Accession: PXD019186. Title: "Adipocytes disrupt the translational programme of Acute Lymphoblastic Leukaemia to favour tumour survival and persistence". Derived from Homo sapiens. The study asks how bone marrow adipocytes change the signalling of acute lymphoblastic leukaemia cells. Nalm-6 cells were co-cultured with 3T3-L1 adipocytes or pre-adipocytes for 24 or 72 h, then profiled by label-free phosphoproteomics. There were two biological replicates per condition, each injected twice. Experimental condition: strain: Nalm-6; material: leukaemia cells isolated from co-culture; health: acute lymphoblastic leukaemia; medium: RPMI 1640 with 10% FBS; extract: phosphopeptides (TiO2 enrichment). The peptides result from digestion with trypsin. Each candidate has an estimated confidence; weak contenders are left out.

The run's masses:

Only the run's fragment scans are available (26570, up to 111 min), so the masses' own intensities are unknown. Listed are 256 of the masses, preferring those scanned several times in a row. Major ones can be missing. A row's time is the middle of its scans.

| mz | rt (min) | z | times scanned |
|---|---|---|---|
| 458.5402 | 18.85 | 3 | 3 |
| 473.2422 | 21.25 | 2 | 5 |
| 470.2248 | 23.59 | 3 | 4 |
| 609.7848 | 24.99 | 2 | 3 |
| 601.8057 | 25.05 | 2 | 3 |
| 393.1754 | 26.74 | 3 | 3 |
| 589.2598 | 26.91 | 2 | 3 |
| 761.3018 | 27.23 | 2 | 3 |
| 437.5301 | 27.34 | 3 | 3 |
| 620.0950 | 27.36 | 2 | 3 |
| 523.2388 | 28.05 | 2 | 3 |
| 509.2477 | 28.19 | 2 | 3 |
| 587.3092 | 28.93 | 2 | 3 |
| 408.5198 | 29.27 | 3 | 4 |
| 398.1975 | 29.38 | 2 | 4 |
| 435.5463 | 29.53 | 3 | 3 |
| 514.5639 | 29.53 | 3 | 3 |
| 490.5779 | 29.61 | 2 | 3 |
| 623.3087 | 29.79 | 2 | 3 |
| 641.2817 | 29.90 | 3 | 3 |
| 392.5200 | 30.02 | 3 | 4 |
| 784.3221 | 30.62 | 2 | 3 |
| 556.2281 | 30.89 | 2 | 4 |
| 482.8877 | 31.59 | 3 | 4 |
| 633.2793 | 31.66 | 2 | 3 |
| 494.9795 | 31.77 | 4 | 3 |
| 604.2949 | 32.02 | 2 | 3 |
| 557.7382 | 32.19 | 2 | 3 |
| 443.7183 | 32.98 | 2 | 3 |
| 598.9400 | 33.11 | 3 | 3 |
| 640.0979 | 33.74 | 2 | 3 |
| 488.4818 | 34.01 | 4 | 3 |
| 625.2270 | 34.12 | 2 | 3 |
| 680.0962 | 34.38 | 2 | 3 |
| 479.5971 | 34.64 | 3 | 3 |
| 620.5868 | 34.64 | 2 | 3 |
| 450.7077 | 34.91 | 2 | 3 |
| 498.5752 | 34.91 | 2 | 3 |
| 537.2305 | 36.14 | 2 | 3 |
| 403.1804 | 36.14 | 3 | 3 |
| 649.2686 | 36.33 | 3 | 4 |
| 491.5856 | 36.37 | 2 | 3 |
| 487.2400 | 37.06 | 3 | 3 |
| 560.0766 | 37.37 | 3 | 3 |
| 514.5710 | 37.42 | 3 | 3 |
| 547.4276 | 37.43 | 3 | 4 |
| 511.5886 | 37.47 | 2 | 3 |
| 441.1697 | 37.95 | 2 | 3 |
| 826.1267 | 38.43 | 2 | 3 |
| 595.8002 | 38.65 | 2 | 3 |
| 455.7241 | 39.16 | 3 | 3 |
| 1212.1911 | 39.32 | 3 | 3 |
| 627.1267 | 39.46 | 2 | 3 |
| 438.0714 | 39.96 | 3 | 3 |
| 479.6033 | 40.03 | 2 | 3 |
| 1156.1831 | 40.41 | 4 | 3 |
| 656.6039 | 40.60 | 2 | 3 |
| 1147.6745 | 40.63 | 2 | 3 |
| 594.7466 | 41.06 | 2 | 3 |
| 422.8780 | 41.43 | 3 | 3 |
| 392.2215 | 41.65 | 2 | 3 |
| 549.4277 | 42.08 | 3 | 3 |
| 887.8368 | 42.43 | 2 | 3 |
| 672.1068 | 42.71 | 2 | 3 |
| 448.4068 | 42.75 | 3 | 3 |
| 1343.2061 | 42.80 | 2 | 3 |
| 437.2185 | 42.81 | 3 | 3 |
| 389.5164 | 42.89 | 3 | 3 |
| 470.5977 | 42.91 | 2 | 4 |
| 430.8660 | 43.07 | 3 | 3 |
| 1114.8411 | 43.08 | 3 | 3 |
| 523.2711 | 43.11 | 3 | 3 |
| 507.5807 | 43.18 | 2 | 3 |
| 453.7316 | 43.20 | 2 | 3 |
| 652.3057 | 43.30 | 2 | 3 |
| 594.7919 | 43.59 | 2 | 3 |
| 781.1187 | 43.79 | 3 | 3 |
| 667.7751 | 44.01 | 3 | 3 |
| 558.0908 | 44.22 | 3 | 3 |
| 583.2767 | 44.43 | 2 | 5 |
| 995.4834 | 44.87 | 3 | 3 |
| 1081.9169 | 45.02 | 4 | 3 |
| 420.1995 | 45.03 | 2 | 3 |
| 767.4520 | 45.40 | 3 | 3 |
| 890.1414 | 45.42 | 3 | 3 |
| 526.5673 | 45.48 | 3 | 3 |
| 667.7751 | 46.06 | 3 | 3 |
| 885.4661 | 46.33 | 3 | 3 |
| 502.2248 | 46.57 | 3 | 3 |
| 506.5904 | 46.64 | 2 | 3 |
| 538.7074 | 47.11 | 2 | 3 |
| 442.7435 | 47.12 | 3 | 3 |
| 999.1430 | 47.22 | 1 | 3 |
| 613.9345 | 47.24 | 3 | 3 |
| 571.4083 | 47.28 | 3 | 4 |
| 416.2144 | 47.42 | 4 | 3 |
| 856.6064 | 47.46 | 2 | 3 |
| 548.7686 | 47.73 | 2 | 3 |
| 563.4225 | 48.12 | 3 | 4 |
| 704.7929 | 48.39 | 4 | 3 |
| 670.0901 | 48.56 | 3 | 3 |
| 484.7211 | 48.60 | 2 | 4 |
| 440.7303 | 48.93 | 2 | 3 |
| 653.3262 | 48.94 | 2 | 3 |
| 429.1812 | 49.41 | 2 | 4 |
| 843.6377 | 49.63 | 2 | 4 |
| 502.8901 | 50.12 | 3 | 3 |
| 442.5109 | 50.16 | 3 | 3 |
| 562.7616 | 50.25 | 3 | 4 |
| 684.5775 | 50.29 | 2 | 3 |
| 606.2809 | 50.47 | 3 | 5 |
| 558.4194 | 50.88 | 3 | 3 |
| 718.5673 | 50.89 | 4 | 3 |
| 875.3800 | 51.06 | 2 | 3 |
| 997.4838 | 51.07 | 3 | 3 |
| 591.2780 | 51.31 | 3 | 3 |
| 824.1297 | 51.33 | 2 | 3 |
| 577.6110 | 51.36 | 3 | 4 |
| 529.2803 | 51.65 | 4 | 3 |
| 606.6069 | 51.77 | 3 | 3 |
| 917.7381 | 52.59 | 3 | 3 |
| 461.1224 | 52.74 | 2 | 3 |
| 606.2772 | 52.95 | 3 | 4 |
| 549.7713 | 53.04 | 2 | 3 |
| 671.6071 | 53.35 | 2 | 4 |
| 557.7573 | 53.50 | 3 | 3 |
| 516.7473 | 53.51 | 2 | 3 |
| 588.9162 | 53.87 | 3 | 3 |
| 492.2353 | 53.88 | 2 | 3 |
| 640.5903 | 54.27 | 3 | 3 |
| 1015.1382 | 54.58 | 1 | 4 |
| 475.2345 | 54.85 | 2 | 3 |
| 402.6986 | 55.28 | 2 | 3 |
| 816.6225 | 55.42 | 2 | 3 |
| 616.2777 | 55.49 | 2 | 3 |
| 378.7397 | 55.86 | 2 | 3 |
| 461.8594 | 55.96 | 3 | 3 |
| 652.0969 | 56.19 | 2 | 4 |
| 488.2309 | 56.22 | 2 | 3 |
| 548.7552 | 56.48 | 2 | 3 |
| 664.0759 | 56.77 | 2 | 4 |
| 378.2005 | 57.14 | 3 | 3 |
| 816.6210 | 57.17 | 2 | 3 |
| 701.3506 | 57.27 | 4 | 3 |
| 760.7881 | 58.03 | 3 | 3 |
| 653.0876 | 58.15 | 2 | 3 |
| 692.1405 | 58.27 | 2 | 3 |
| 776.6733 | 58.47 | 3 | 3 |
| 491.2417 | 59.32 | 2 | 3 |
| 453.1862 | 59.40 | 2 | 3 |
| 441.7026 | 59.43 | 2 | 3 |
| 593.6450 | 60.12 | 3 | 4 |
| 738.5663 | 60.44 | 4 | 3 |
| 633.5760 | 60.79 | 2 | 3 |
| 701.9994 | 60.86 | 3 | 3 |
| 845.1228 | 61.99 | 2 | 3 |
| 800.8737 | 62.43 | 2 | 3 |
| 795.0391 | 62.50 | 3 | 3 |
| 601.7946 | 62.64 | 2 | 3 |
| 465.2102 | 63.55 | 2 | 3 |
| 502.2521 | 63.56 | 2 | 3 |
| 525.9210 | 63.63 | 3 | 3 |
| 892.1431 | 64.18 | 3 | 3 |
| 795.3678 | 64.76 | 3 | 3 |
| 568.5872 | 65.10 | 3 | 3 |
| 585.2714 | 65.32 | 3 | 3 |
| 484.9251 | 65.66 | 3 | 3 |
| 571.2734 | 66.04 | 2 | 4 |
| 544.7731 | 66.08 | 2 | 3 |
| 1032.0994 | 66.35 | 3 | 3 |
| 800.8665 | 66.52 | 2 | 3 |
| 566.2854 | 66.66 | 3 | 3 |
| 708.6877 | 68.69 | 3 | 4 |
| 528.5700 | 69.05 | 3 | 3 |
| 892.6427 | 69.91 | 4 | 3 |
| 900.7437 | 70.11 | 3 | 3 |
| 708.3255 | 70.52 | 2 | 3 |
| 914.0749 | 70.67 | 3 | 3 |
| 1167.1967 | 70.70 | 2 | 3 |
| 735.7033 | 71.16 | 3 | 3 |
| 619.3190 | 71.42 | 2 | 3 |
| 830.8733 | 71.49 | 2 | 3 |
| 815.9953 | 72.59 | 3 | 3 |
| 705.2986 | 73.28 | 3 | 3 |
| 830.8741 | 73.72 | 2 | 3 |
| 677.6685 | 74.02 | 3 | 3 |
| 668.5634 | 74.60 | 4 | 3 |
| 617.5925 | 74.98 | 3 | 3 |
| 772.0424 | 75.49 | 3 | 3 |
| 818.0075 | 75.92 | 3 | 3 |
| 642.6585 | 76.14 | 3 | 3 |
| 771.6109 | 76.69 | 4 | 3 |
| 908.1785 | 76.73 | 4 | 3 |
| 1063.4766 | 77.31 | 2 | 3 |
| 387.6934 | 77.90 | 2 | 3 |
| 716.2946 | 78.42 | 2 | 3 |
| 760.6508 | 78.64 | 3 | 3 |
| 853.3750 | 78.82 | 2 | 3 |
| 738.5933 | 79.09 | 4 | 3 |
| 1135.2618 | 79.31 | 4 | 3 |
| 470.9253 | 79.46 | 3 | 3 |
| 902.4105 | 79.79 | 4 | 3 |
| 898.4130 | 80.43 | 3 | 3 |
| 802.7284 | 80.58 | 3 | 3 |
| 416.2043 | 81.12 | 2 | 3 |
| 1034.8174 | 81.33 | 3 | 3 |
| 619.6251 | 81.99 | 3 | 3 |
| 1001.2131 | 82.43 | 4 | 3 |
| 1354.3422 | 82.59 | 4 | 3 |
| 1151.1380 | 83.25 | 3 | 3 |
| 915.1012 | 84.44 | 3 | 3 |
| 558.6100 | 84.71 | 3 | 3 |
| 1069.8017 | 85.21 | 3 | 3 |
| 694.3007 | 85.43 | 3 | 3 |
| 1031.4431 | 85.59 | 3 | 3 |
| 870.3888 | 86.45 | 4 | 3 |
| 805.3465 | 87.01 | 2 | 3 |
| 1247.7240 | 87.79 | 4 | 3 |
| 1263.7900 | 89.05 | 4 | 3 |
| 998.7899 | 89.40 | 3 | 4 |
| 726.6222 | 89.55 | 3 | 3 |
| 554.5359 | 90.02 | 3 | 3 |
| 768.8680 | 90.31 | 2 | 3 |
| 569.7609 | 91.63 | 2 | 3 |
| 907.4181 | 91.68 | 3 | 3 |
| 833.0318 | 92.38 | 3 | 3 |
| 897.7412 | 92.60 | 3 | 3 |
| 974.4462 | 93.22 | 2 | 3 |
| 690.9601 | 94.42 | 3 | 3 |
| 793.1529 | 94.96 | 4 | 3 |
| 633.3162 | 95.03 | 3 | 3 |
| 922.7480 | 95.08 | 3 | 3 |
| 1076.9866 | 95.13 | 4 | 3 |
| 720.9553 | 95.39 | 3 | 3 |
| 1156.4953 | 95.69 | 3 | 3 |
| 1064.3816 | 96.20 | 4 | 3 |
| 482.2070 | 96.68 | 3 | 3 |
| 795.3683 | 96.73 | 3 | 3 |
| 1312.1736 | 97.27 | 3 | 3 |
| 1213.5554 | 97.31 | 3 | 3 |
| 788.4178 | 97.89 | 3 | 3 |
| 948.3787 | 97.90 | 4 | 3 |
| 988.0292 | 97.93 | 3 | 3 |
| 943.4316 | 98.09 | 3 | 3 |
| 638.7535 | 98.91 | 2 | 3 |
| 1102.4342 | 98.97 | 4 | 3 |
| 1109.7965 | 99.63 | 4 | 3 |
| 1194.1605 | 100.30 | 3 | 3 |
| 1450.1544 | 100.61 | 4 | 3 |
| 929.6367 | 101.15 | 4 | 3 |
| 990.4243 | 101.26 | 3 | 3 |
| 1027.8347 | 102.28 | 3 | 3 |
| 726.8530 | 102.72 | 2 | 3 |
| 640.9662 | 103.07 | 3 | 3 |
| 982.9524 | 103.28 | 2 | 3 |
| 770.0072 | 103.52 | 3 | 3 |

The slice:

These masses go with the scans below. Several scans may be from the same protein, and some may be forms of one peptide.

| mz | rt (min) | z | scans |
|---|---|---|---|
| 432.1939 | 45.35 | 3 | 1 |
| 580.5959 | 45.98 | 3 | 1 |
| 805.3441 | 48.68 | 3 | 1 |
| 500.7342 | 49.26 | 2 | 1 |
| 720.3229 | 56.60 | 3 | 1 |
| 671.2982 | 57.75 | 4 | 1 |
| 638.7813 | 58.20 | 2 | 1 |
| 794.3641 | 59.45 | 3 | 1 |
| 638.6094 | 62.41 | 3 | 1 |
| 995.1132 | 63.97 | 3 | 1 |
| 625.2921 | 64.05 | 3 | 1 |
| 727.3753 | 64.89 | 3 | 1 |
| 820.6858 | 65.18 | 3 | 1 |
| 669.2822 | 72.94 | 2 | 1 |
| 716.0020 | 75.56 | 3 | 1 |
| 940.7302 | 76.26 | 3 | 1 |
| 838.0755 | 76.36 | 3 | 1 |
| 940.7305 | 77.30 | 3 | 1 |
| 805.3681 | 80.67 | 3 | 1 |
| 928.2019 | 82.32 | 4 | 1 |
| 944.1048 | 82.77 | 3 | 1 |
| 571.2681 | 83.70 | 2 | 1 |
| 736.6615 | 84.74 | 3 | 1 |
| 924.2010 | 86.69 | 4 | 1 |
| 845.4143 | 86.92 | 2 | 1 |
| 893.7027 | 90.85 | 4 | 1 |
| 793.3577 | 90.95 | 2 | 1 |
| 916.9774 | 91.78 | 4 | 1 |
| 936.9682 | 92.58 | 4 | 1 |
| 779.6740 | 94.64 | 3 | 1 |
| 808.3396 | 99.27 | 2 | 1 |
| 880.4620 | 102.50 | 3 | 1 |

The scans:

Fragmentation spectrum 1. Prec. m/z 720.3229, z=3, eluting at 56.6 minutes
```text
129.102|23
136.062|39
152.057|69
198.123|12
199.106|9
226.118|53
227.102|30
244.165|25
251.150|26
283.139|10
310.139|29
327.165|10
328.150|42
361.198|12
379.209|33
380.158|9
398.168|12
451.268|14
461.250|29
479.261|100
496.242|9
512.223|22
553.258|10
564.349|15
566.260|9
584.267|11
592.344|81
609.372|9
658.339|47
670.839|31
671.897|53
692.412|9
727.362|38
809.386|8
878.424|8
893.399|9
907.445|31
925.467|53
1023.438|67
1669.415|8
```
Ion assignments:
244.17  y2 +PK
658.34  y6
1023.44  y9 +PTS(+79.97)
512.22  y9^2
584.27  b7
129.10  y1-18
727.36  y7-98
925.47  y9-98
398.17  b5-18
566.26  b7-18
893.40  b10-18
310.14  internal PET-18
327.17  internal TPQ
328.15  internal PET
496.24  internal PAPET
553.26  internal PETPQ
Leading candidate: EGAASPAPETPQPTS(+79.97)PETSPK [strong, 85%]
Protein: Coiled-coil domain-containing protein 9 (CCDC9, Q9Y3X0)

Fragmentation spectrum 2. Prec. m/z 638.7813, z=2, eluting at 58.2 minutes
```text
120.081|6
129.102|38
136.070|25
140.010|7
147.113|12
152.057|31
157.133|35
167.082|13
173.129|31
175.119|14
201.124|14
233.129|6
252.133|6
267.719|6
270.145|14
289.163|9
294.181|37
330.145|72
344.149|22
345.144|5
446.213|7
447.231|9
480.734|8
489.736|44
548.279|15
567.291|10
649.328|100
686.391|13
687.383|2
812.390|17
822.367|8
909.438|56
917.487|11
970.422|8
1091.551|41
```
Ion assignments:
175.12  y1 +R
289.16  y2 +N
447.23  y4 +SA
548.28  y5 +T
649.33  y6 +T
812.39  y7 +Y
909.44  y8 +P
201.12  b2 +SL
489.74  y9-98^2
1091.55  y10-98
270.15  b3-98
173.13  a2
Leading candidate: SLS(+79.97)PYTTSANR [very strong, 99%]
Protein: Metastasis-associated protein MTA2 (MTA2, O94776)

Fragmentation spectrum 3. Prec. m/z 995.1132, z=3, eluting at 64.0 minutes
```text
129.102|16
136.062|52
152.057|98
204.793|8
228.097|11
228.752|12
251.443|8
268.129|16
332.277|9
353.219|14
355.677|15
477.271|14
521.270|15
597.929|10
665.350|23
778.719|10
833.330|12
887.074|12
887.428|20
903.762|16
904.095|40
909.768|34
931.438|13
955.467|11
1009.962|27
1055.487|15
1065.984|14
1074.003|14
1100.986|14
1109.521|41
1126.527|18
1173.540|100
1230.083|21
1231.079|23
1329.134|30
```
Ion assignments:
477.27  y4
665.35  y6 +ST
1055.49  y9 +FQD
1126.53  y10 +A
887.43  y16^2
1009.96  y19^2 +GTS
1074.00  y20^2 +Q
1109.52  y21^2 +A
129.10  y1-18
228.10  b3-98
Leading candidate: SAS(+79.97)PTIEAQGTSPAHDNIAFQDSTSKDK [moderate, 65%] or S(+79.97)ASPTIEAQGTSPAHDNIAFQDSTSKDK [very weak, 15%] or SASPT(+79.97)IEAQGTSPAHDNIAFQDSTSKDK [very weak, 10%]
Protein: Inositol 1,4,5-triphosphate receptor associated 2 (IRAG2, Q12912)

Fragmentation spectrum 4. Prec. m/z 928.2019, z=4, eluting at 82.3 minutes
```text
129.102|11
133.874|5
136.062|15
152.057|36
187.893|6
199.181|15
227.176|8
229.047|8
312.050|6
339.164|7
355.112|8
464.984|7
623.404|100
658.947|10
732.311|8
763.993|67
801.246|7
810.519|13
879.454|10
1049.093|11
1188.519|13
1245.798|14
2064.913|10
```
Ion assignments:
810.52  y7
1245.80  y11
623.40  y11^2
763.99  y14^2 +PLA
227.18  b2 +IL
1049.09  y20-98^2
199.18  a2
Leading candidate: ILS(+79.97)SM(+15.99)GNDDKSSIAGS(+79.97)EDAEPLAPPIKPIKPVTR [very weak, 10%] or ILSS(+79.97)M(+15.99)GNDDKSSIAGS(+79.97)EDAEPLAPPIKPIKPVTR [very weak, 10%] or ILSSM(+15.99)GNDDKSS(+79.97)IAGS(+79.97)EDAEPLAPPIKPIKPVTR [very weak, 10%] or ILSSM(+15.99)GNDDKS(+79.97)SIAGS(+79.97)EDAEPLAPPIKPIKPVTR [very weak, 10%]
Protein: Histone-lysine N-methyltransferase 2A (KMT2A, Q03164), if the peptide is right

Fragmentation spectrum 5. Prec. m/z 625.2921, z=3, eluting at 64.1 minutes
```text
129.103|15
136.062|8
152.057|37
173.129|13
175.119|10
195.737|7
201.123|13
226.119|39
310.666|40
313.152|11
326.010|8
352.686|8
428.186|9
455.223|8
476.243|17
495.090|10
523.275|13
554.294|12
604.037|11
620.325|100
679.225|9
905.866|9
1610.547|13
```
Ion assignments:
175.12  y1 +R
523.28  y4 +PHN
620.33  y5 +P
310.67  y5^2
201.12  b2 +LS
173.13  a2
226.12  internal PQ
313.15  internal PQS
455.22  internal PQSAA
554.29  internal PQSAAV
Leading candidate: LSMPQSAAVS(+79.97)TTPPHNR [weak, 40%] or LSMPQS(+79.97)AAVSTTPPHNR [very weak, 20%] or LSMPQSAAVSTT(+79.97)PPHNR [very weak, 15%] or LSMPQSAAVST(+79.97)TPPHNR [very weak, 10%]
Protein: Ral GTPase-activating protein subunit beta (RALGAPB, Q86X10)

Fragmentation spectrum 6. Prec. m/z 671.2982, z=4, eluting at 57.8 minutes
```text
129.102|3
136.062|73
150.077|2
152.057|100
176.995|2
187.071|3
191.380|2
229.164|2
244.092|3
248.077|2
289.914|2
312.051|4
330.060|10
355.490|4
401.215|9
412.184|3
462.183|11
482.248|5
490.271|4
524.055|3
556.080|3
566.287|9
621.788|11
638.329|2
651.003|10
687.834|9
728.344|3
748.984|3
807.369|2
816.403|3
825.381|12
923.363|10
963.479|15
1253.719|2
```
Ion assignments:
401.22  y3 +PER
923.36  y9
462.18  y9^2
816.40  b9
963.48  b10 +F
482.25  b10^2
566.29  b12^2 +PA
687.83  b15^2 +AGD
728.34  y8-98
825.38  y9-98
807.37  b18-18^2
244.09  internal AGD
412.18  internal PAAGD
Leading candidate: ATIHGHAGAFPAAGDAGEGAPGGGSS(+79.97)PER [moderate, 70%] or ATIHGHAGAFPAAGDAGEGAPGGGS(+79.97)SPER [very weak, 15%]
Protein: Proline and serine-rich protein 2 (PROSER2, Q86WR7)

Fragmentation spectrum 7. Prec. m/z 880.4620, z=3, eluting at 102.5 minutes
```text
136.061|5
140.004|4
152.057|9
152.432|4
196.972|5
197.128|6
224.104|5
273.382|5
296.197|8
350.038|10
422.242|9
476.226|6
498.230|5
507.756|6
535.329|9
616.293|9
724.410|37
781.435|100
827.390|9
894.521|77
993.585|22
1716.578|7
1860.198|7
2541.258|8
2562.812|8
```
Ion assignments:
724.41  y7
781.44  y8 +G
894.52  y9 +L
993.59  y10 +V
507.76  b10^2
197.13  internal PV
296.20  internal PVV
Leading candidate: AT(+79.97)PTKAPAPVVLGS(+79.97)PVVLGPPVGQAR [weak, 45%] or ATPT(+79.97)KAPAPVVLGS(+79.97)PVVLGPPVGQAR [very weak, 10%]
Protein: Zinc finger protein 574 (ZNF574, Q6ZN55), if the peptide is right

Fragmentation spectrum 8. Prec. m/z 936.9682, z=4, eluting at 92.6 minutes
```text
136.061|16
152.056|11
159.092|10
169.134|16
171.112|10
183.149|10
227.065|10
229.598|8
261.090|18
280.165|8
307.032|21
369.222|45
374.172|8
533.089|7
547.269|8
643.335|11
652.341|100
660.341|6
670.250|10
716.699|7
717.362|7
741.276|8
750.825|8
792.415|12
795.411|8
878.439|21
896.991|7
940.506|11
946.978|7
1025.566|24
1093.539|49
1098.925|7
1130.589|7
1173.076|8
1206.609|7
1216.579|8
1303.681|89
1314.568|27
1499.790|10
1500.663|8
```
Ion assignments: no assignments
Leading candidate: no reliable match

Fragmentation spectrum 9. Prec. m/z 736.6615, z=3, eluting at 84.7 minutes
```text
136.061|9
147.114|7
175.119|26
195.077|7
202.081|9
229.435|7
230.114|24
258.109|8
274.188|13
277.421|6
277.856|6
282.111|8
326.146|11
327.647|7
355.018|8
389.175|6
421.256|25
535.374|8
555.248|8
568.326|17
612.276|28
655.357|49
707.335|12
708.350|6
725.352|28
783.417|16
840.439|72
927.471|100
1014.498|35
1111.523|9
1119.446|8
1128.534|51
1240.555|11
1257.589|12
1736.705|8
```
Ion assignments:
175.12  y1 +R
274.19  y2 +V
421.26  y3 +F
568.33  y4 +F
655.36  y5 +S
783.42  y6 +Q
840.44  y7 +G
927.47  y8 +S
1014.50  y9 +S
1257.59  y11 +EN
230.11  b2 +TQ
1111.52  y10-17
1240.56  y11-17
555.25  b5-98
612.28  b6-98
202.08  internal NS
258.11  internal QE
Leading candidate: TQS(+79.97)QQGLQENSSGQSFFVR [very strong, 98%]
Protein: B-cell receptor CD22 (CD22, P20273)

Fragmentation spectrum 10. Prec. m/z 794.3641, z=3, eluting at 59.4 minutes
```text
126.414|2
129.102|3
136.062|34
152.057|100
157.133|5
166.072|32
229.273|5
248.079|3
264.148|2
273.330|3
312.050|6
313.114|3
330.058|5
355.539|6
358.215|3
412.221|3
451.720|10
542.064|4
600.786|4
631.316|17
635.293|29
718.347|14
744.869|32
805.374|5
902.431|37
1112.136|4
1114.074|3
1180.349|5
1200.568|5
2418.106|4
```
Ion assignments:
631.32  y6
718.35  y7 +S
805.37  y8 +S
902.43  y9 +P
451.72  y9^2
1200.57  y13
600.79  y13^2
635.29  y14-98^2
412.22  b5-18
157.13  a2
Leading candidate: ALSSAVQASPTS(+79.97)PGGSPSSPSSGQR selected as M+1 [moderate, 70%] or ALSSAVQAS(+79.97)PTSPGGSPSSPSSGQR selected as M+1 [very weak, 10%]
Protein: Histone-lysine N-methyltransferase 2A (KMT2A, Q03164), if the peptide is right

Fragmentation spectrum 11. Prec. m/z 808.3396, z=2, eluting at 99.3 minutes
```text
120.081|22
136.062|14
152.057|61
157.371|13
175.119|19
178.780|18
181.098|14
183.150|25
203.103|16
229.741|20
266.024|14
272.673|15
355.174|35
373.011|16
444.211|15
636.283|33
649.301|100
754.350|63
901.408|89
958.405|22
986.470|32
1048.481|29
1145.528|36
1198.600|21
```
Ion assignments:
175.12  y1 +R
901.41  y7
1048.48  y8 +F
1145.53  y9 +P
203.10  b2 +TT
649.30  y5-18
120.08  imm F
Leading candidate: TTTS(+79.97)PFFSEDTFR [strong, 85%] or TTT(+79.97)SPFFSEDTFR [very weak, 10%]
Protein: Zinc finger protein 827 (ZNF827, Q17R98)

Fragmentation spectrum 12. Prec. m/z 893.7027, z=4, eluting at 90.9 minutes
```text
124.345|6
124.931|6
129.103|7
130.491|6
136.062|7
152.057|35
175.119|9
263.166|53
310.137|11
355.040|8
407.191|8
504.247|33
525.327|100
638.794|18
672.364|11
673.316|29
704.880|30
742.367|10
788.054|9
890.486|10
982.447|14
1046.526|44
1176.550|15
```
Ion assignments:
175.12  y1 +R
525.33  y4 +PPR
263.17  y4^2
673.32  b6
1176.55  b11
407.19  internal PPPD
504.25  internal PPPPD
Leading candidate: KQDAETPPPPDPPAPETLLAPPPLPST(+79.97)PDPPRR [weak, 40%] or KQDAETPPPPDPPAPETLLAPPPLPS(+79.97)TPDPPRR [very weak, 20%]
Protein: Proline and serine-rich protein 2 (PROSER2, Q86WR7), if the peptide is right

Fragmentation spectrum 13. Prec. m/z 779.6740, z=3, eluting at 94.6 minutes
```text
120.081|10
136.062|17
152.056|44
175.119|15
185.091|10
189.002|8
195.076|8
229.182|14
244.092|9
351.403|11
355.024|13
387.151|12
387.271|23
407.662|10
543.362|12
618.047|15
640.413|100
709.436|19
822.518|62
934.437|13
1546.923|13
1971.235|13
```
Ion assignments:
175.12  y1 +R
387.27  y3 +LV
543.36  y5 +GV
640.41  y6 +P
185.09  b2 +SP
387.15  b4 +SD
709.44  y7-98
822.52  y8-98
Leading candidate: SPSDEGPGSMGDDGQLS(+79.97)PGVLVR [strong, 90%]
Protein: Mitogen-activated protein kinase kinase kinase kinase 1 (MAP4K1, Q92918)

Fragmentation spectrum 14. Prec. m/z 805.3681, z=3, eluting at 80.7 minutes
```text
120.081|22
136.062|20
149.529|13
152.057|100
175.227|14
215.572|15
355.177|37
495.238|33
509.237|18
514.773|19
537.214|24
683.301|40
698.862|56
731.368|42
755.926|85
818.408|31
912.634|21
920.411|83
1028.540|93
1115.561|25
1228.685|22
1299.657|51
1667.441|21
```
Ion assignments:
731.37  y6
818.41  y7 +S
1028.54  y9 +PL
514.77  y9^2
1115.56  y10 +S
1299.66  y12 +PS
698.86  y13^2 +P
683.30  b7
920.41  b10-98
Leading candidate: APAGQEEPGT(+79.97)PPSSPLSAEQLDR [strong, 90%]
Protein: Uracil-DNA glycosylase (UNG, P13051)

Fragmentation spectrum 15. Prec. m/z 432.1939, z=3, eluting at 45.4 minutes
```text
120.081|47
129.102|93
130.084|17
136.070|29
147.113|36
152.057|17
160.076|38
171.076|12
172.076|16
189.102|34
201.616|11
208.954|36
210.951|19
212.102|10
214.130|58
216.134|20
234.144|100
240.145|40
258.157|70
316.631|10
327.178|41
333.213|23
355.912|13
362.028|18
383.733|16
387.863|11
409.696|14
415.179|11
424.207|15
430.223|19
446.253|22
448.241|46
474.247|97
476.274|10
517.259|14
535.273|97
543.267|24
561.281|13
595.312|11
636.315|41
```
Ion assignments:
147.11  y1 +K
234.14  y2 +S
333.21  y3 +V
448.24  y4 +D
535.27  y5 +S
636.32  y6 +T
258.16  b2 +RT
129.10  y1-18
130.08  y1-17
216.13  y2-18
517.26  y5-18
240.15  b2-18
327.18  b3-98
474.25  b4-98
561.28  b5-98
120.08  imm F
Leading candidate: RTS(+79.97)FSTSDVSK [strong, 85%] or RT(+79.97)SFSTSDVSK [very weak, 5%] or RTSFS(+79.97)TSDVSK [very weak, 5%]
Protein: Unconventional myosin-IXb (MYO9B, Q13459)

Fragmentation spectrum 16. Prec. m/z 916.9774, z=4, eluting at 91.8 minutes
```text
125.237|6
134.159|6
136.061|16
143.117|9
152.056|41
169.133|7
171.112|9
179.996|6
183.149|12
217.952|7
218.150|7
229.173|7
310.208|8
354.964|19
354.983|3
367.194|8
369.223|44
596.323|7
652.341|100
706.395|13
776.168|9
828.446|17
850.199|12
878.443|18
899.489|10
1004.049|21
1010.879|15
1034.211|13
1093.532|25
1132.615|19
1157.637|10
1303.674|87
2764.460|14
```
Ion assignments:
369.22  y3 +PPR
706.40  y6 +LSH
878.44  y8 +GD
1093.53  y10 +SQ
1303.67  y12 +PL
652.34  y12^2
171.11  b2 +VA
596.32  b12^2
1132.62  b23-98^2
143.12  a2
Leading candidate: VASPLSPTSLTHTSRPPAALT(+79.97)PVPLSQGDLSHPPR [very weak, 15%] or VAS(+79.97)PLSPTSLTHTSRPPAALTPVPLSQGDLSHPPR [very weak, 15%] or VASPLS(+79.97)PTSLTHTSRPPAALTPVPLSQGDLSHPPR [very weak, 15%]
Protein: PHD finger protein 23 (PHF23, Q9BUL5), if the peptide is right

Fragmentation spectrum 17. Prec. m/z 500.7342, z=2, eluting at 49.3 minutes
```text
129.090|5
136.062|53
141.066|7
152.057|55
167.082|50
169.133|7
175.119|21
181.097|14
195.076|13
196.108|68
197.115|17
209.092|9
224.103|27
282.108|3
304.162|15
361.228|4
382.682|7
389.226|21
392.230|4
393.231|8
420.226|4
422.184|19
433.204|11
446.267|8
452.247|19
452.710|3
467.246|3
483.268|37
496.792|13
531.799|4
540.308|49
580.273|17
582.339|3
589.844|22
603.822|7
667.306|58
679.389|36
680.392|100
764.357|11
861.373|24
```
Ion assignments:
175.12  y1 +R
483.27  y5
582.34  y6 +V
679.39  y7 +P
224.10  b3-98
420.23  b5-98
Leading candidate: GS(+79.97)PPVPGGPR [strong, 90%]
Protein: WAS/WASL-interacting protein family member 1 (WIPF1, O43516)

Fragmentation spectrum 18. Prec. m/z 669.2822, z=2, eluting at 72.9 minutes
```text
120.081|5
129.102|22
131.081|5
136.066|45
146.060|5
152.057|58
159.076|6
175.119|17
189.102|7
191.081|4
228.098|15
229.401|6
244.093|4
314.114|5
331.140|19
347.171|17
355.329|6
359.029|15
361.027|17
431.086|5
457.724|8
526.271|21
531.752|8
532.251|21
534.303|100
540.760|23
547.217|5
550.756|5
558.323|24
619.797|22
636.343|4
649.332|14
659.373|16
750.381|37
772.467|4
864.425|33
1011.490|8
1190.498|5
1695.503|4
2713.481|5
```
Ion assignments:
175.12  y1 +R
534.30  y4 +PYV
649.33  y5 +D
750.38  y6 +T
864.43  y7 +N
1011.49  y8 +F
159.08  b2 +SA
540.76  y9-98^2
228.10  b3-98
131.08  a2
619.80  prec-98^2
120.08  imm F
Leading candidate: SAS(+79.97)FNTDPYVR selected as M+1 [strong, 90%]
Protein: Protein argonaute-2 (AGO2, Q9UKV8)

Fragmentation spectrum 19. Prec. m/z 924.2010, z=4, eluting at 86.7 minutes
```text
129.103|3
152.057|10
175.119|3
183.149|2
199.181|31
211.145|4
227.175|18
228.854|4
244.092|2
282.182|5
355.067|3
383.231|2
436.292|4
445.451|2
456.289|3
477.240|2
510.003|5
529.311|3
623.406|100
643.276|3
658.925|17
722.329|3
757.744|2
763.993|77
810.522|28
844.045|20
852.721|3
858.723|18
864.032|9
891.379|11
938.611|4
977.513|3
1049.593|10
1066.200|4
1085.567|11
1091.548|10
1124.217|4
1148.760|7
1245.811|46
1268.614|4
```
Ion assignments:
175.12  y1 +R
810.52  y7
938.61  y8 +K
1148.76  y10 +PI
1245.81  y11 +P
623.41  y11^2
658.93  y12^2 +A
763.99  y14^2 +PL
864.03  y16^2 +AE
227.18  b2 +IL
383.23  b4-98
199.18  a2
183.15  internal PL-28
211.15  internal PL
282.18  internal PLA
436.29  internal PPIK
Leading candidate: ILSS(+79.97)MGNDDKSSIAGS(+79.97)EDAEPLAPPIKPIKPVTR [very weak, 10%] or ILS(+79.97)SMGNDDKSSIAGS(+79.97)EDAEPLAPPIKPIKPVTR [very weak, 10%] or ILSSMGNDDKSS(+79.97)IAGS(+79.97)EDAEPLAPPIKPIKPVTR [very weak, 10%] or ILSSMGNDDKS(+79.97)SIAGS(+79.97)EDAEPLAPPIKPIKPVTR [very weak, 10%]
Protein: Histone-lysine N-methyltransferase 2A (KMT2A, Q03164), if the peptide is right

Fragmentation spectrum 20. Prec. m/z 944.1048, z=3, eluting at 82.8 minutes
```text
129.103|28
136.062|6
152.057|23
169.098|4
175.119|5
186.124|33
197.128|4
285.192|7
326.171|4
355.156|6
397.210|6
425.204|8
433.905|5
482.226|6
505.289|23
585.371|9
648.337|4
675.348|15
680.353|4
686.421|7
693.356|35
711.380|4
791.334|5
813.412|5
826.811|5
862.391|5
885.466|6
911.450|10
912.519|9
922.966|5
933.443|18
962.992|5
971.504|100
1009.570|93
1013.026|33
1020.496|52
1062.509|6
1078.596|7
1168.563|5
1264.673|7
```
Ion assignments:
175.12  y1 +R
585.37  y5
686.42  y6 +T
912.52  y8 +PE
1009.57  y9 +P
505.29  y9^2
1020.50  y19^2
425.20  b4
482.23  b5 +G
791.33  b7 +KT(+79.97)
186.12  y3-18^2
1078.60  y10-98
680.35  y13-98^2
971.50  y19-98^2
693.36  b7-98
862.39  b17-98^2
397.21  a4
911.45  prec-98^3
197.13  internal PV
285.19  internal VGK
Leading candidate: (-17.03)-QDVVGKT(+79.97)PPSTTVGSHS(+79.97)PPETPVLTR [moderate, 80%] or (-17.03)-QDVVGKT(+79.97)PPSTTVGS(+79.97)HSPPETPVLTR [very weak, 10%]
Protein: MYND-type zinc finger-containing chromatin reader ZMYND8 (ZMYND8, Q9ULU4)

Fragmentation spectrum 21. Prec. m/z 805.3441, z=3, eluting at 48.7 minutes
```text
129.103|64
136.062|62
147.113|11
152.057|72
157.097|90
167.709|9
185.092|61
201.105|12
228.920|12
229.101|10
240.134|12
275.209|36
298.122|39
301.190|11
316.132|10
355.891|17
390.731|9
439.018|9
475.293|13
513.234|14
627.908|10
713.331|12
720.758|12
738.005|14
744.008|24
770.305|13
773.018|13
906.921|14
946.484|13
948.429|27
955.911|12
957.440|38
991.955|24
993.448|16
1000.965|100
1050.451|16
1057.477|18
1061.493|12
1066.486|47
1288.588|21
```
Ion assignments:
147.11  y1 +K
275.21  y2 +K
475.29  y4 +AE
946.48  y8
955.91  y17^2
185.09  b2 +SP
316.13  b3 +M
129.10  y1-18
1288.59  y12-98
713.33  y13-98^2
906.92  y17-98^2
957.44  y18-98^2
1000.97  y19-98^2
1066.49  y20-98^2
298.12  b3-18
157.10  a2
201.11  internal PM-28
229.10  internal PM
Leading candidate: SPMSTNSSVHTGS(+79.97)DVEQDAEKK [moderate, 65%] or SPMSTNSSVHT(+79.97)GSDVEQDAEKK [very weak, 30%]
Protein: MYND-type zinc finger-containing chromatin reader ZMYND8 (ZMYND8, Q9ULU4)

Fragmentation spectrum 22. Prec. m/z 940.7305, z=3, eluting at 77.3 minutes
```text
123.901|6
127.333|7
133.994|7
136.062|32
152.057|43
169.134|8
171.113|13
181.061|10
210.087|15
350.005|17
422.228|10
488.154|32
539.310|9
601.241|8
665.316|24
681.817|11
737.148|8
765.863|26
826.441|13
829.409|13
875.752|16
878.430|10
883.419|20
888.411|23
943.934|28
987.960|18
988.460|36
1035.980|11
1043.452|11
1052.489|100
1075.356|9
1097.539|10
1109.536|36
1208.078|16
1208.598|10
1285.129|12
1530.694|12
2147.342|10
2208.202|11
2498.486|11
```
Ion assignments:
422.23  y4
665.32  y6 +QD
883.42  y8 +AF
681.82  y12^2
1530.69  y14 +PA
765.86  y14^2
888.41  y17^2 +GTS
987.96  y19^2 +AQ
1052.49  y20^2 +E
1208.08  y23^2 +PTI
943.93  y18-17^2
988.46  y19^2 isotope
Leading candidate: S(+79.97)AS(+79.97)PTIEAQGTSPAHDNIAFQDSTSK [strong, 85%]
Protein: Inositol 1,4,5-triphosphate receptor associated 2 (IRAG2, Q12912)

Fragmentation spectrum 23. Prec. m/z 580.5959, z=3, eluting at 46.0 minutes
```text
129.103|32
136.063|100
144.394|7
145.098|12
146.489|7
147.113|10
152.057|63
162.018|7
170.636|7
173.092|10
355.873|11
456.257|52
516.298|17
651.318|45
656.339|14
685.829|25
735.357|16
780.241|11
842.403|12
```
Ion assignments:
456.26  y4
656.34  y6 +AE
842.40  y8 +GE
651.32  y13^2
173.09  b2 +AT
685.83  y14-98^2
735.36  y15-98^2
145.10  a2
Leading candidate: ATVS(+79.97)PGPHAGEAEPPSR [strong, 90%]
Protein: Period circadian protein homolog 2 (PER2, O15055)

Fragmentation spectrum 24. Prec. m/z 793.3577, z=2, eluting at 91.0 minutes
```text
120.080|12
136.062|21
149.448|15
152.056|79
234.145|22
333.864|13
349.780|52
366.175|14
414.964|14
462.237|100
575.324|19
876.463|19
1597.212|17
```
Ion assignments:
234.15  y2 +SK
462.24  y4 +PM
575.32  y5 +L
876.46  y8 +GML
Leading candidate: QNS(+79.97)VNSGMLLPMSK [weak, 50%] or QNSVNS(+79.97)GMLLPMSK [weak, 40%]
Protein: PH domain leucine-rich repeat-containing protein phosphatase 2 (PHLPP2, Q6ZVD8)

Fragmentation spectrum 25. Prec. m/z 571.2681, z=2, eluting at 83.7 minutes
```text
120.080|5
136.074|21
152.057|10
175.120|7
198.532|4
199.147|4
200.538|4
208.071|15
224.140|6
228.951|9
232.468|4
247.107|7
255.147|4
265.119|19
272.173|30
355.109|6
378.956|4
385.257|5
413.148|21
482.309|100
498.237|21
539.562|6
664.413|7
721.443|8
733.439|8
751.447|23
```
Ion assignments:
175.12  y1 +R
272.17  y2 +P
385.26  y3 +L
482.31  y4 +P
255.15  y2-17
664.41  y6-98
751.45  y7-98
498.24  y8-17^2
265.12  a2
136.07  imm Y
Leading candidate: EYSS(+79.97)LPLPR [strong, 90%] or EYS(+79.97)SLPLPR [very weak, 10%]
Protein: Inositol 1,4,5-triphosphate receptor associated 2 (IRAG2, Q12912)

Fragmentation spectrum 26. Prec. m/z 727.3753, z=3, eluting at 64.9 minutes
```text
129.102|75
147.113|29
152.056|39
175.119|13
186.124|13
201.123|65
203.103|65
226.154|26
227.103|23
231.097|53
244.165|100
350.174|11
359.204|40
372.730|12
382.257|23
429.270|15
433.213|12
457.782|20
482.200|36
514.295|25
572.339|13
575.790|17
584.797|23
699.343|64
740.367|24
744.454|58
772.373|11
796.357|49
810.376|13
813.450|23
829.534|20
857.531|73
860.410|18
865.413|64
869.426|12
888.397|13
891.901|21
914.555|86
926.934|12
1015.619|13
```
Ion assignments:
147.11  y1 +K
244.17  y2 +P
572.34  y6
810.38  y8 +S(+79.97)A
226.15  b2 +KP
382.26  b3 +R
744.45  b7
372.73  b7^2
857.53  b8 +L
429.27  b8^2
914.56  b9 +G
457.78  b9^2
129.10  y1-18
813.45  y9-98
584.80  y12-98^2
829.53  a8
Leading candidate: KPRPPPALGPEETS(+79.97)ASAGLPK [moderate, 80%] or KPRPPPALGPEET(+79.97)SASAGLPK [very weak, 10%] or KPRPPPALGPEETSAS(+79.97)AGLPK [very weak, 5%]
Protein: Protein SET (SET, Q01105)

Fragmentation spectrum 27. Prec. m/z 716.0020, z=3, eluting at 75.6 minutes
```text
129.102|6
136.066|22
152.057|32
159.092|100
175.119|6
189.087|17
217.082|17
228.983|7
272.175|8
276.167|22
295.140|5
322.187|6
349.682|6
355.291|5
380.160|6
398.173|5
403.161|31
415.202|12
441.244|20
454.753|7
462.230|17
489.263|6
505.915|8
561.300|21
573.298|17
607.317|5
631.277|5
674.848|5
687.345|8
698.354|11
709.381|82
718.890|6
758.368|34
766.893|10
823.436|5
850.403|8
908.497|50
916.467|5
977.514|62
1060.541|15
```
Ion assignments:
175.12  y1 +R
276.17  y2 +T
462.23  y4 +GE
561.30  y5 +V
698.35  y6 +H
349.68  y6^2
908.50  y8 +PL
454.75  y8^2
758.37  y13^2
217.08  b2 +SE
403.16  b3 +W
631.28  b5 +LD
977.51  y9-98
489.26  y9-98^2
709.38  y13-98^2
766.89  y14-98^2
823.44  y15-98^2
916.47  y16-98^2
189.09  a2
441.24  internal PSQK
159.09  imm W
Leading candidate: SEWLDPSQKS(+79.97)PLHVGETR [very strong, 99%]
Protein: Transcription intermediary factor 1-alpha (TRIM24, O15164)

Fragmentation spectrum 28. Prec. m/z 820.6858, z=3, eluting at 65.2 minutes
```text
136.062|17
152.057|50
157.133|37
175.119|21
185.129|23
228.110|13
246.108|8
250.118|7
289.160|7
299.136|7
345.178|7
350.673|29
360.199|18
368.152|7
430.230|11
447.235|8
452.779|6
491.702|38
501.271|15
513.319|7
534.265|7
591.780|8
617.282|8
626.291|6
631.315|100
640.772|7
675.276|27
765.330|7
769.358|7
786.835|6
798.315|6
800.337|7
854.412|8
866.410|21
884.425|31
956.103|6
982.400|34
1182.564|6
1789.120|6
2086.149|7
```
Ion assignments:
175.12  y1 +R
360.20  y3 +GQ
447.24  y4 +S
534.27  y5 +S
631.32  y6 +P
798.32  y7 +S(+79.97)
982.40  y9 +PS
491.70  y9^2
640.77  y13^2
185.13  b2 +AL
430.23  b5 +SSA
350.67  y7-98^2
884.43  y9-98
591.78  y13-98^2
675.28  y14-98^2
157.13  a2
246.11  internal SSA
299.14  internal PGGS
345.18  internal SSAV
Leading candidate: ALSSAVQASPTS(+79.97)PGGSPSS(+79.97)PSSGQR [moderate, 75%] or ALSSAVQAS(+79.97)PTSPGGSPSS(+79.97)PSSGQR [very weak, 15%]
Protein: Histone-lysine N-methyltransferase 2A (KMT2A, Q03164)

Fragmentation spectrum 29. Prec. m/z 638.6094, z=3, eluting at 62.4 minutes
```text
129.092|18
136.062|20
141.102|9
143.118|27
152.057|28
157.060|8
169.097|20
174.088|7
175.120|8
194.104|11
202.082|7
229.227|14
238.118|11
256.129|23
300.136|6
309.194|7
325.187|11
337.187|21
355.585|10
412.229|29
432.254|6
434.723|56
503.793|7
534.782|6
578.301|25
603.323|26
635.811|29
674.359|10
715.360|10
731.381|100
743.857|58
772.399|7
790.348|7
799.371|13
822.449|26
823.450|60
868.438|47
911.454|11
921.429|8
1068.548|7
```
Ion assignments:
175.12  y1 +R
432.25  y4 +GIS
603.32  y6 +GN
674.36  y7 +A
731.38  y8 +G
868.44  y9 +H
434.72  y9^2
1068.55  y11 +SL
534.78  y11^2
578.30  y12^2 +S
635.81  y13^2 +D
202.08  b2 +NS
743.86  y15-98^2
174.09  a2
Leading candidate: NSQS(+79.97)FDSSLHGAGNGISR [very strong, 98%]
Protein: SLAIN motif-containing protein 1 (SLAIN1, Q8ND83)

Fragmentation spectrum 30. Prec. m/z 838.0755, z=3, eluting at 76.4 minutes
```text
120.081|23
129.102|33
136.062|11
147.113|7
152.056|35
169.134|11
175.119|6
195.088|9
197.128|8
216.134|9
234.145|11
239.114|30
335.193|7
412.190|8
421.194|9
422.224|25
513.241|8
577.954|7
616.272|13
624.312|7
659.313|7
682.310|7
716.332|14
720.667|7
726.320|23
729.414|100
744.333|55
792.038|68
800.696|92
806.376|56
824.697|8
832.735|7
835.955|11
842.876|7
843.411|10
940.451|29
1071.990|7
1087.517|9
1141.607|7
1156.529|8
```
Ion assignments:
147.11  y1 +K
234.15  y2 +S
335.19  y3 +T
422.22  y4 +S
729.41  y7 +PPI
239.11  b2 +HT
616.27  b5 +TFE
744.33  b6 +Q
421.19  b7^2 +P
940.45  b8 +V
1087.52  b9 +F
129.10  y1-18
216.13  y2-18
835.96  y16-98^2
726.32  b6-18
412.19  b7-18^2
843.41  b15-98^2
716.33  a6
169.13  internal PV-28
197.13  internal PV
120.08  imm F
Leading candidate: HTTFEQPVFSVSKQS(+79.97)PPISTSK [strong, 85%] or HTTFEQPVFSVS(+79.97)KQSPPISTSK [very weak, 10%]
Protein: Dual specificity protein kinase TTK (TTK, P33981)

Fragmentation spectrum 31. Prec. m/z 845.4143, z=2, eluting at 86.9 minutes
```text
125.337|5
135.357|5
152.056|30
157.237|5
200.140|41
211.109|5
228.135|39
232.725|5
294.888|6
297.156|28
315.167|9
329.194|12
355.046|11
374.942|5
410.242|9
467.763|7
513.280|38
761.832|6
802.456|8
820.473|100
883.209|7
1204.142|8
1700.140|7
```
Ion assignments:
329.19  y3 +PGR
513.28  y5 +PS
820.47  y8 +PPL
228.14  b2 +NL
315.17  b3 +S
802.46  y8-18
211.11  b2-17
297.16  b3-18
410.24  b4-18
200.14  a2
Leading candidate: NLSLSSST(+79.97)PPLPSPGR [very weak, 25%] or NLSLSS(+79.97)STPPLPSPGR [very weak, 25%] or NLSLS(+79.97)SSTPPLPSPGR [very weak, 20%] or NLSLSSS(+79.97)TPPLPSPGR [very weak, 15%]
Protein: WAS/WASL-interacting protein family member 1 (WIPF1, O43516)

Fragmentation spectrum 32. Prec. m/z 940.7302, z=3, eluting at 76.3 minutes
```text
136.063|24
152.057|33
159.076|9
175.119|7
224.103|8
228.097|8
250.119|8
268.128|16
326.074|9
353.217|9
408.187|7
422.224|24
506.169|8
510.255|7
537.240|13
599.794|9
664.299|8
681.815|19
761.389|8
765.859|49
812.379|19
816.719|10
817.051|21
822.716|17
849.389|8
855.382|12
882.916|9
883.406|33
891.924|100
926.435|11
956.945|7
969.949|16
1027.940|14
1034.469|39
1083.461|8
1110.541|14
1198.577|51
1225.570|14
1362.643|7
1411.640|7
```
The same precursor as scan 22. A modification may sit on another residue here, which would move the fragments between the two sites. The peaks in common include scan 22's y4, y8, y12^2 and y14^2.
Ion assignments:
422.22  y4
812.38  y7 +FQD
883.41  y8 +A
1110.54  y10 +NI
1225.57  y11 +D
1362.64  y12 +H
681.82  y12^2
765.86  y14^2 +PA
1027.94  y19^2
159.08  b2 +SA
326.07  b3 +S(+79.97)
1083.46  y20-18^2
228.10  b3-98
506.17  b5-18
Leading candidate: SAS(+79.97)PTIEAQGTS(+79.97)PAHDNIAFQDSTSK [moderate, 70%] or SAS(+79.97)PTIEAQGT(+79.97)SPAHDNIAFQDSTSK [very weak, 10%]
Protein: Inositol 1,4,5-triphosphate receptor associated 2 (IRAG2, Q12912), if the peptide is right

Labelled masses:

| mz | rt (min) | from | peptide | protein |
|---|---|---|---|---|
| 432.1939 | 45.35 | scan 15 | RTS(+79.97)FSTSDVSK (site uncertain) | MYO9B |
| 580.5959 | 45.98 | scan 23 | ATVS(+79.97)PGPHAGEAEPPSR | PER2 |
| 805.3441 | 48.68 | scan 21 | SPMSTNSSVHTGS(+79.97)DVEQDAEKK (site uncertain) | ZMYND8 |
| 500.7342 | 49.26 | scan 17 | GS(+79.97)PPVPGGPR | WIPF1 |
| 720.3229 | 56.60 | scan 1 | EGAASPAPETPQPTS(+79.97)PETSPK | CCDC9 |
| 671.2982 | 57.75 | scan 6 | ATIHGHAGAFPAAGDAGEGAPGGGSS(+79.97)PER (site uncertain) | PROSER2 |
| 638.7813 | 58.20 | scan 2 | SLS(+79.97)PYTTSANR | MTA2 |
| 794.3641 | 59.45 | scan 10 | ALSSAVQASPTS(+79.97)PGGSPSSPSSGQR selected as M+1 (uncertain) | KMT2A, if the peptide is right |
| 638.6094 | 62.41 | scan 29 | NSQS(+79.97)FDSSLHGAGNGISR | SLAIN1 |
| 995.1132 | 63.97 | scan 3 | SAS(+79.97)PTIEAQGTSPAHDNIAFQDSTSKDK (site uncertain) | IRAG2 |
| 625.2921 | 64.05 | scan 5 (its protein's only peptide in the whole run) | LSMPQSAAVS(+79.97)TTPPHNR (site uncertain) | RALGAPB (rests on one peptide) |
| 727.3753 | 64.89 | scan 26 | KPRPPPALGPEETS(+79.97)ASAGLPK (site uncertain) | SET |
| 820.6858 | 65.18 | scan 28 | ALSSAVQASPTS(+79.97)PGGSPSS(+79.97)PSSGQR (site uncertain) | KMT2A |
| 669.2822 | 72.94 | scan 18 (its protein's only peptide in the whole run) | SAS(+79.97)FNTDPYVR selected as M+1 | AGO2 (rests on one peptide) |
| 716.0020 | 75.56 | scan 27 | SEWLDPSQKS(+79.97)PLHVGETR | TRIM24 |
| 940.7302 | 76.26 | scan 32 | SAS(+79.97)PTIEAQGTS(+79.97)PAHDNIAFQDSTSK (uncertain) | IRAG2, if the peptide is right |
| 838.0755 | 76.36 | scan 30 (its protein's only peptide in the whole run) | HTTFEQPVFSVSKQS(+79.97)PPISTSK (site uncertain) | TTK (rests on one peptide) |
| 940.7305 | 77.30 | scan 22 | S(+79.97)AS(+79.97)PTIEAQGTSPAHDNIAFQDSTSK | IRAG2 |
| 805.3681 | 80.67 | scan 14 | APAGQEEPGT(+79.97)PPSSPLSAEQLDR | UNG |
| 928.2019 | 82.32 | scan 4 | ILS(+79.97)SM(+15.99)GNDDKSSIAGS(+79.97)EDAEPLAPPIKPIKPVTR (only a guess) | KMT2A, if the peptide is right |
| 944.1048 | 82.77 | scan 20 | (-17.03)-QDVVGKT(+79.97)PPSTTVGSHS(+79.97)PPETPVLTR (site uncertain) | ZMYND8 |
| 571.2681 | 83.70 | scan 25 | EYSS(+79.97)LPLPR (site uncertain) | IRAG2 |
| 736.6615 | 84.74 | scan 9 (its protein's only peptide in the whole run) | TQS(+79.97)QQGLQENSSGQSFFVR | CD22 (rests on one peptide) |
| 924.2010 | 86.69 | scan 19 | ILSS(+79.97)MGNDDKSSIAGS(+79.97)EDAEPLAPPIKPIKPVTR (only a guess) | KMT2A, if the peptide is right |
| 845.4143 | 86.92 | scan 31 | NLSLSSST(+79.97)PPLPSPGR (site uncertain) | WIPF1 |
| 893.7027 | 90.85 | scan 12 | KQDAETPPPPDPPAPETLLAPPPLPST(+79.97)PDPPRR (only a guess) | PROSER2, if the peptide is right |
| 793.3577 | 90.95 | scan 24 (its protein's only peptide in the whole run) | QNS(+79.97)VNSGMLLPMSK (site uncertain) | PHLPP2 (rests on one peptide) |
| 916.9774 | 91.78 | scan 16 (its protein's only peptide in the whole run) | VASPLSPTSLTHTSRPPAALT(+79.97)PVPLSQGDLSHPPR (only a guess) | PHF23, if the peptide is right (rests on one peptide) |
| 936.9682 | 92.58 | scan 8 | not assigned | - |
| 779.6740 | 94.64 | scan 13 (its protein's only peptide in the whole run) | SPSDEGPGSMGDDGQLS(+79.97)PGVLVR | MAP4K1 (rests on one peptide) |
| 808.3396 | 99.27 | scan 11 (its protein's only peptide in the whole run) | TTTS(+79.97)PFFSEDTFR (site uncertain) | ZNF827 (rests on one peptide) |
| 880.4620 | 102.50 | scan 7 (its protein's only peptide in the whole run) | AT(+79.97)PTKAPAPVVLGS(+79.97)PVVLGPPVGQAR (only a guess) | ZNF574, if the peptide is right (rests on one peptide) |

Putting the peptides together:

- Scans 3, 22 and 25: 3 peptides of Inositol 1,4,5-triphosphate receptor associated 2 (IRAG2, Q12912). These scans cover residues 81-89 and 129-156 of its 555 residues. Scan 32 may belong here too.
- Scans 17 and 31: 2 peptides of WAS/WASL-interacting protein family member 1 (WIPF1, O43516). These scans cover residues 202-211 and 338-353 of its 503 residues.
- Scans 20 and 21: 2 peptides of MYND-type zinc finger-containing chromatin reader ZMYND8 (ZMYND8, Q9ULU4). These scans cover residues 432-453 and 740-765 of its 1186 residues.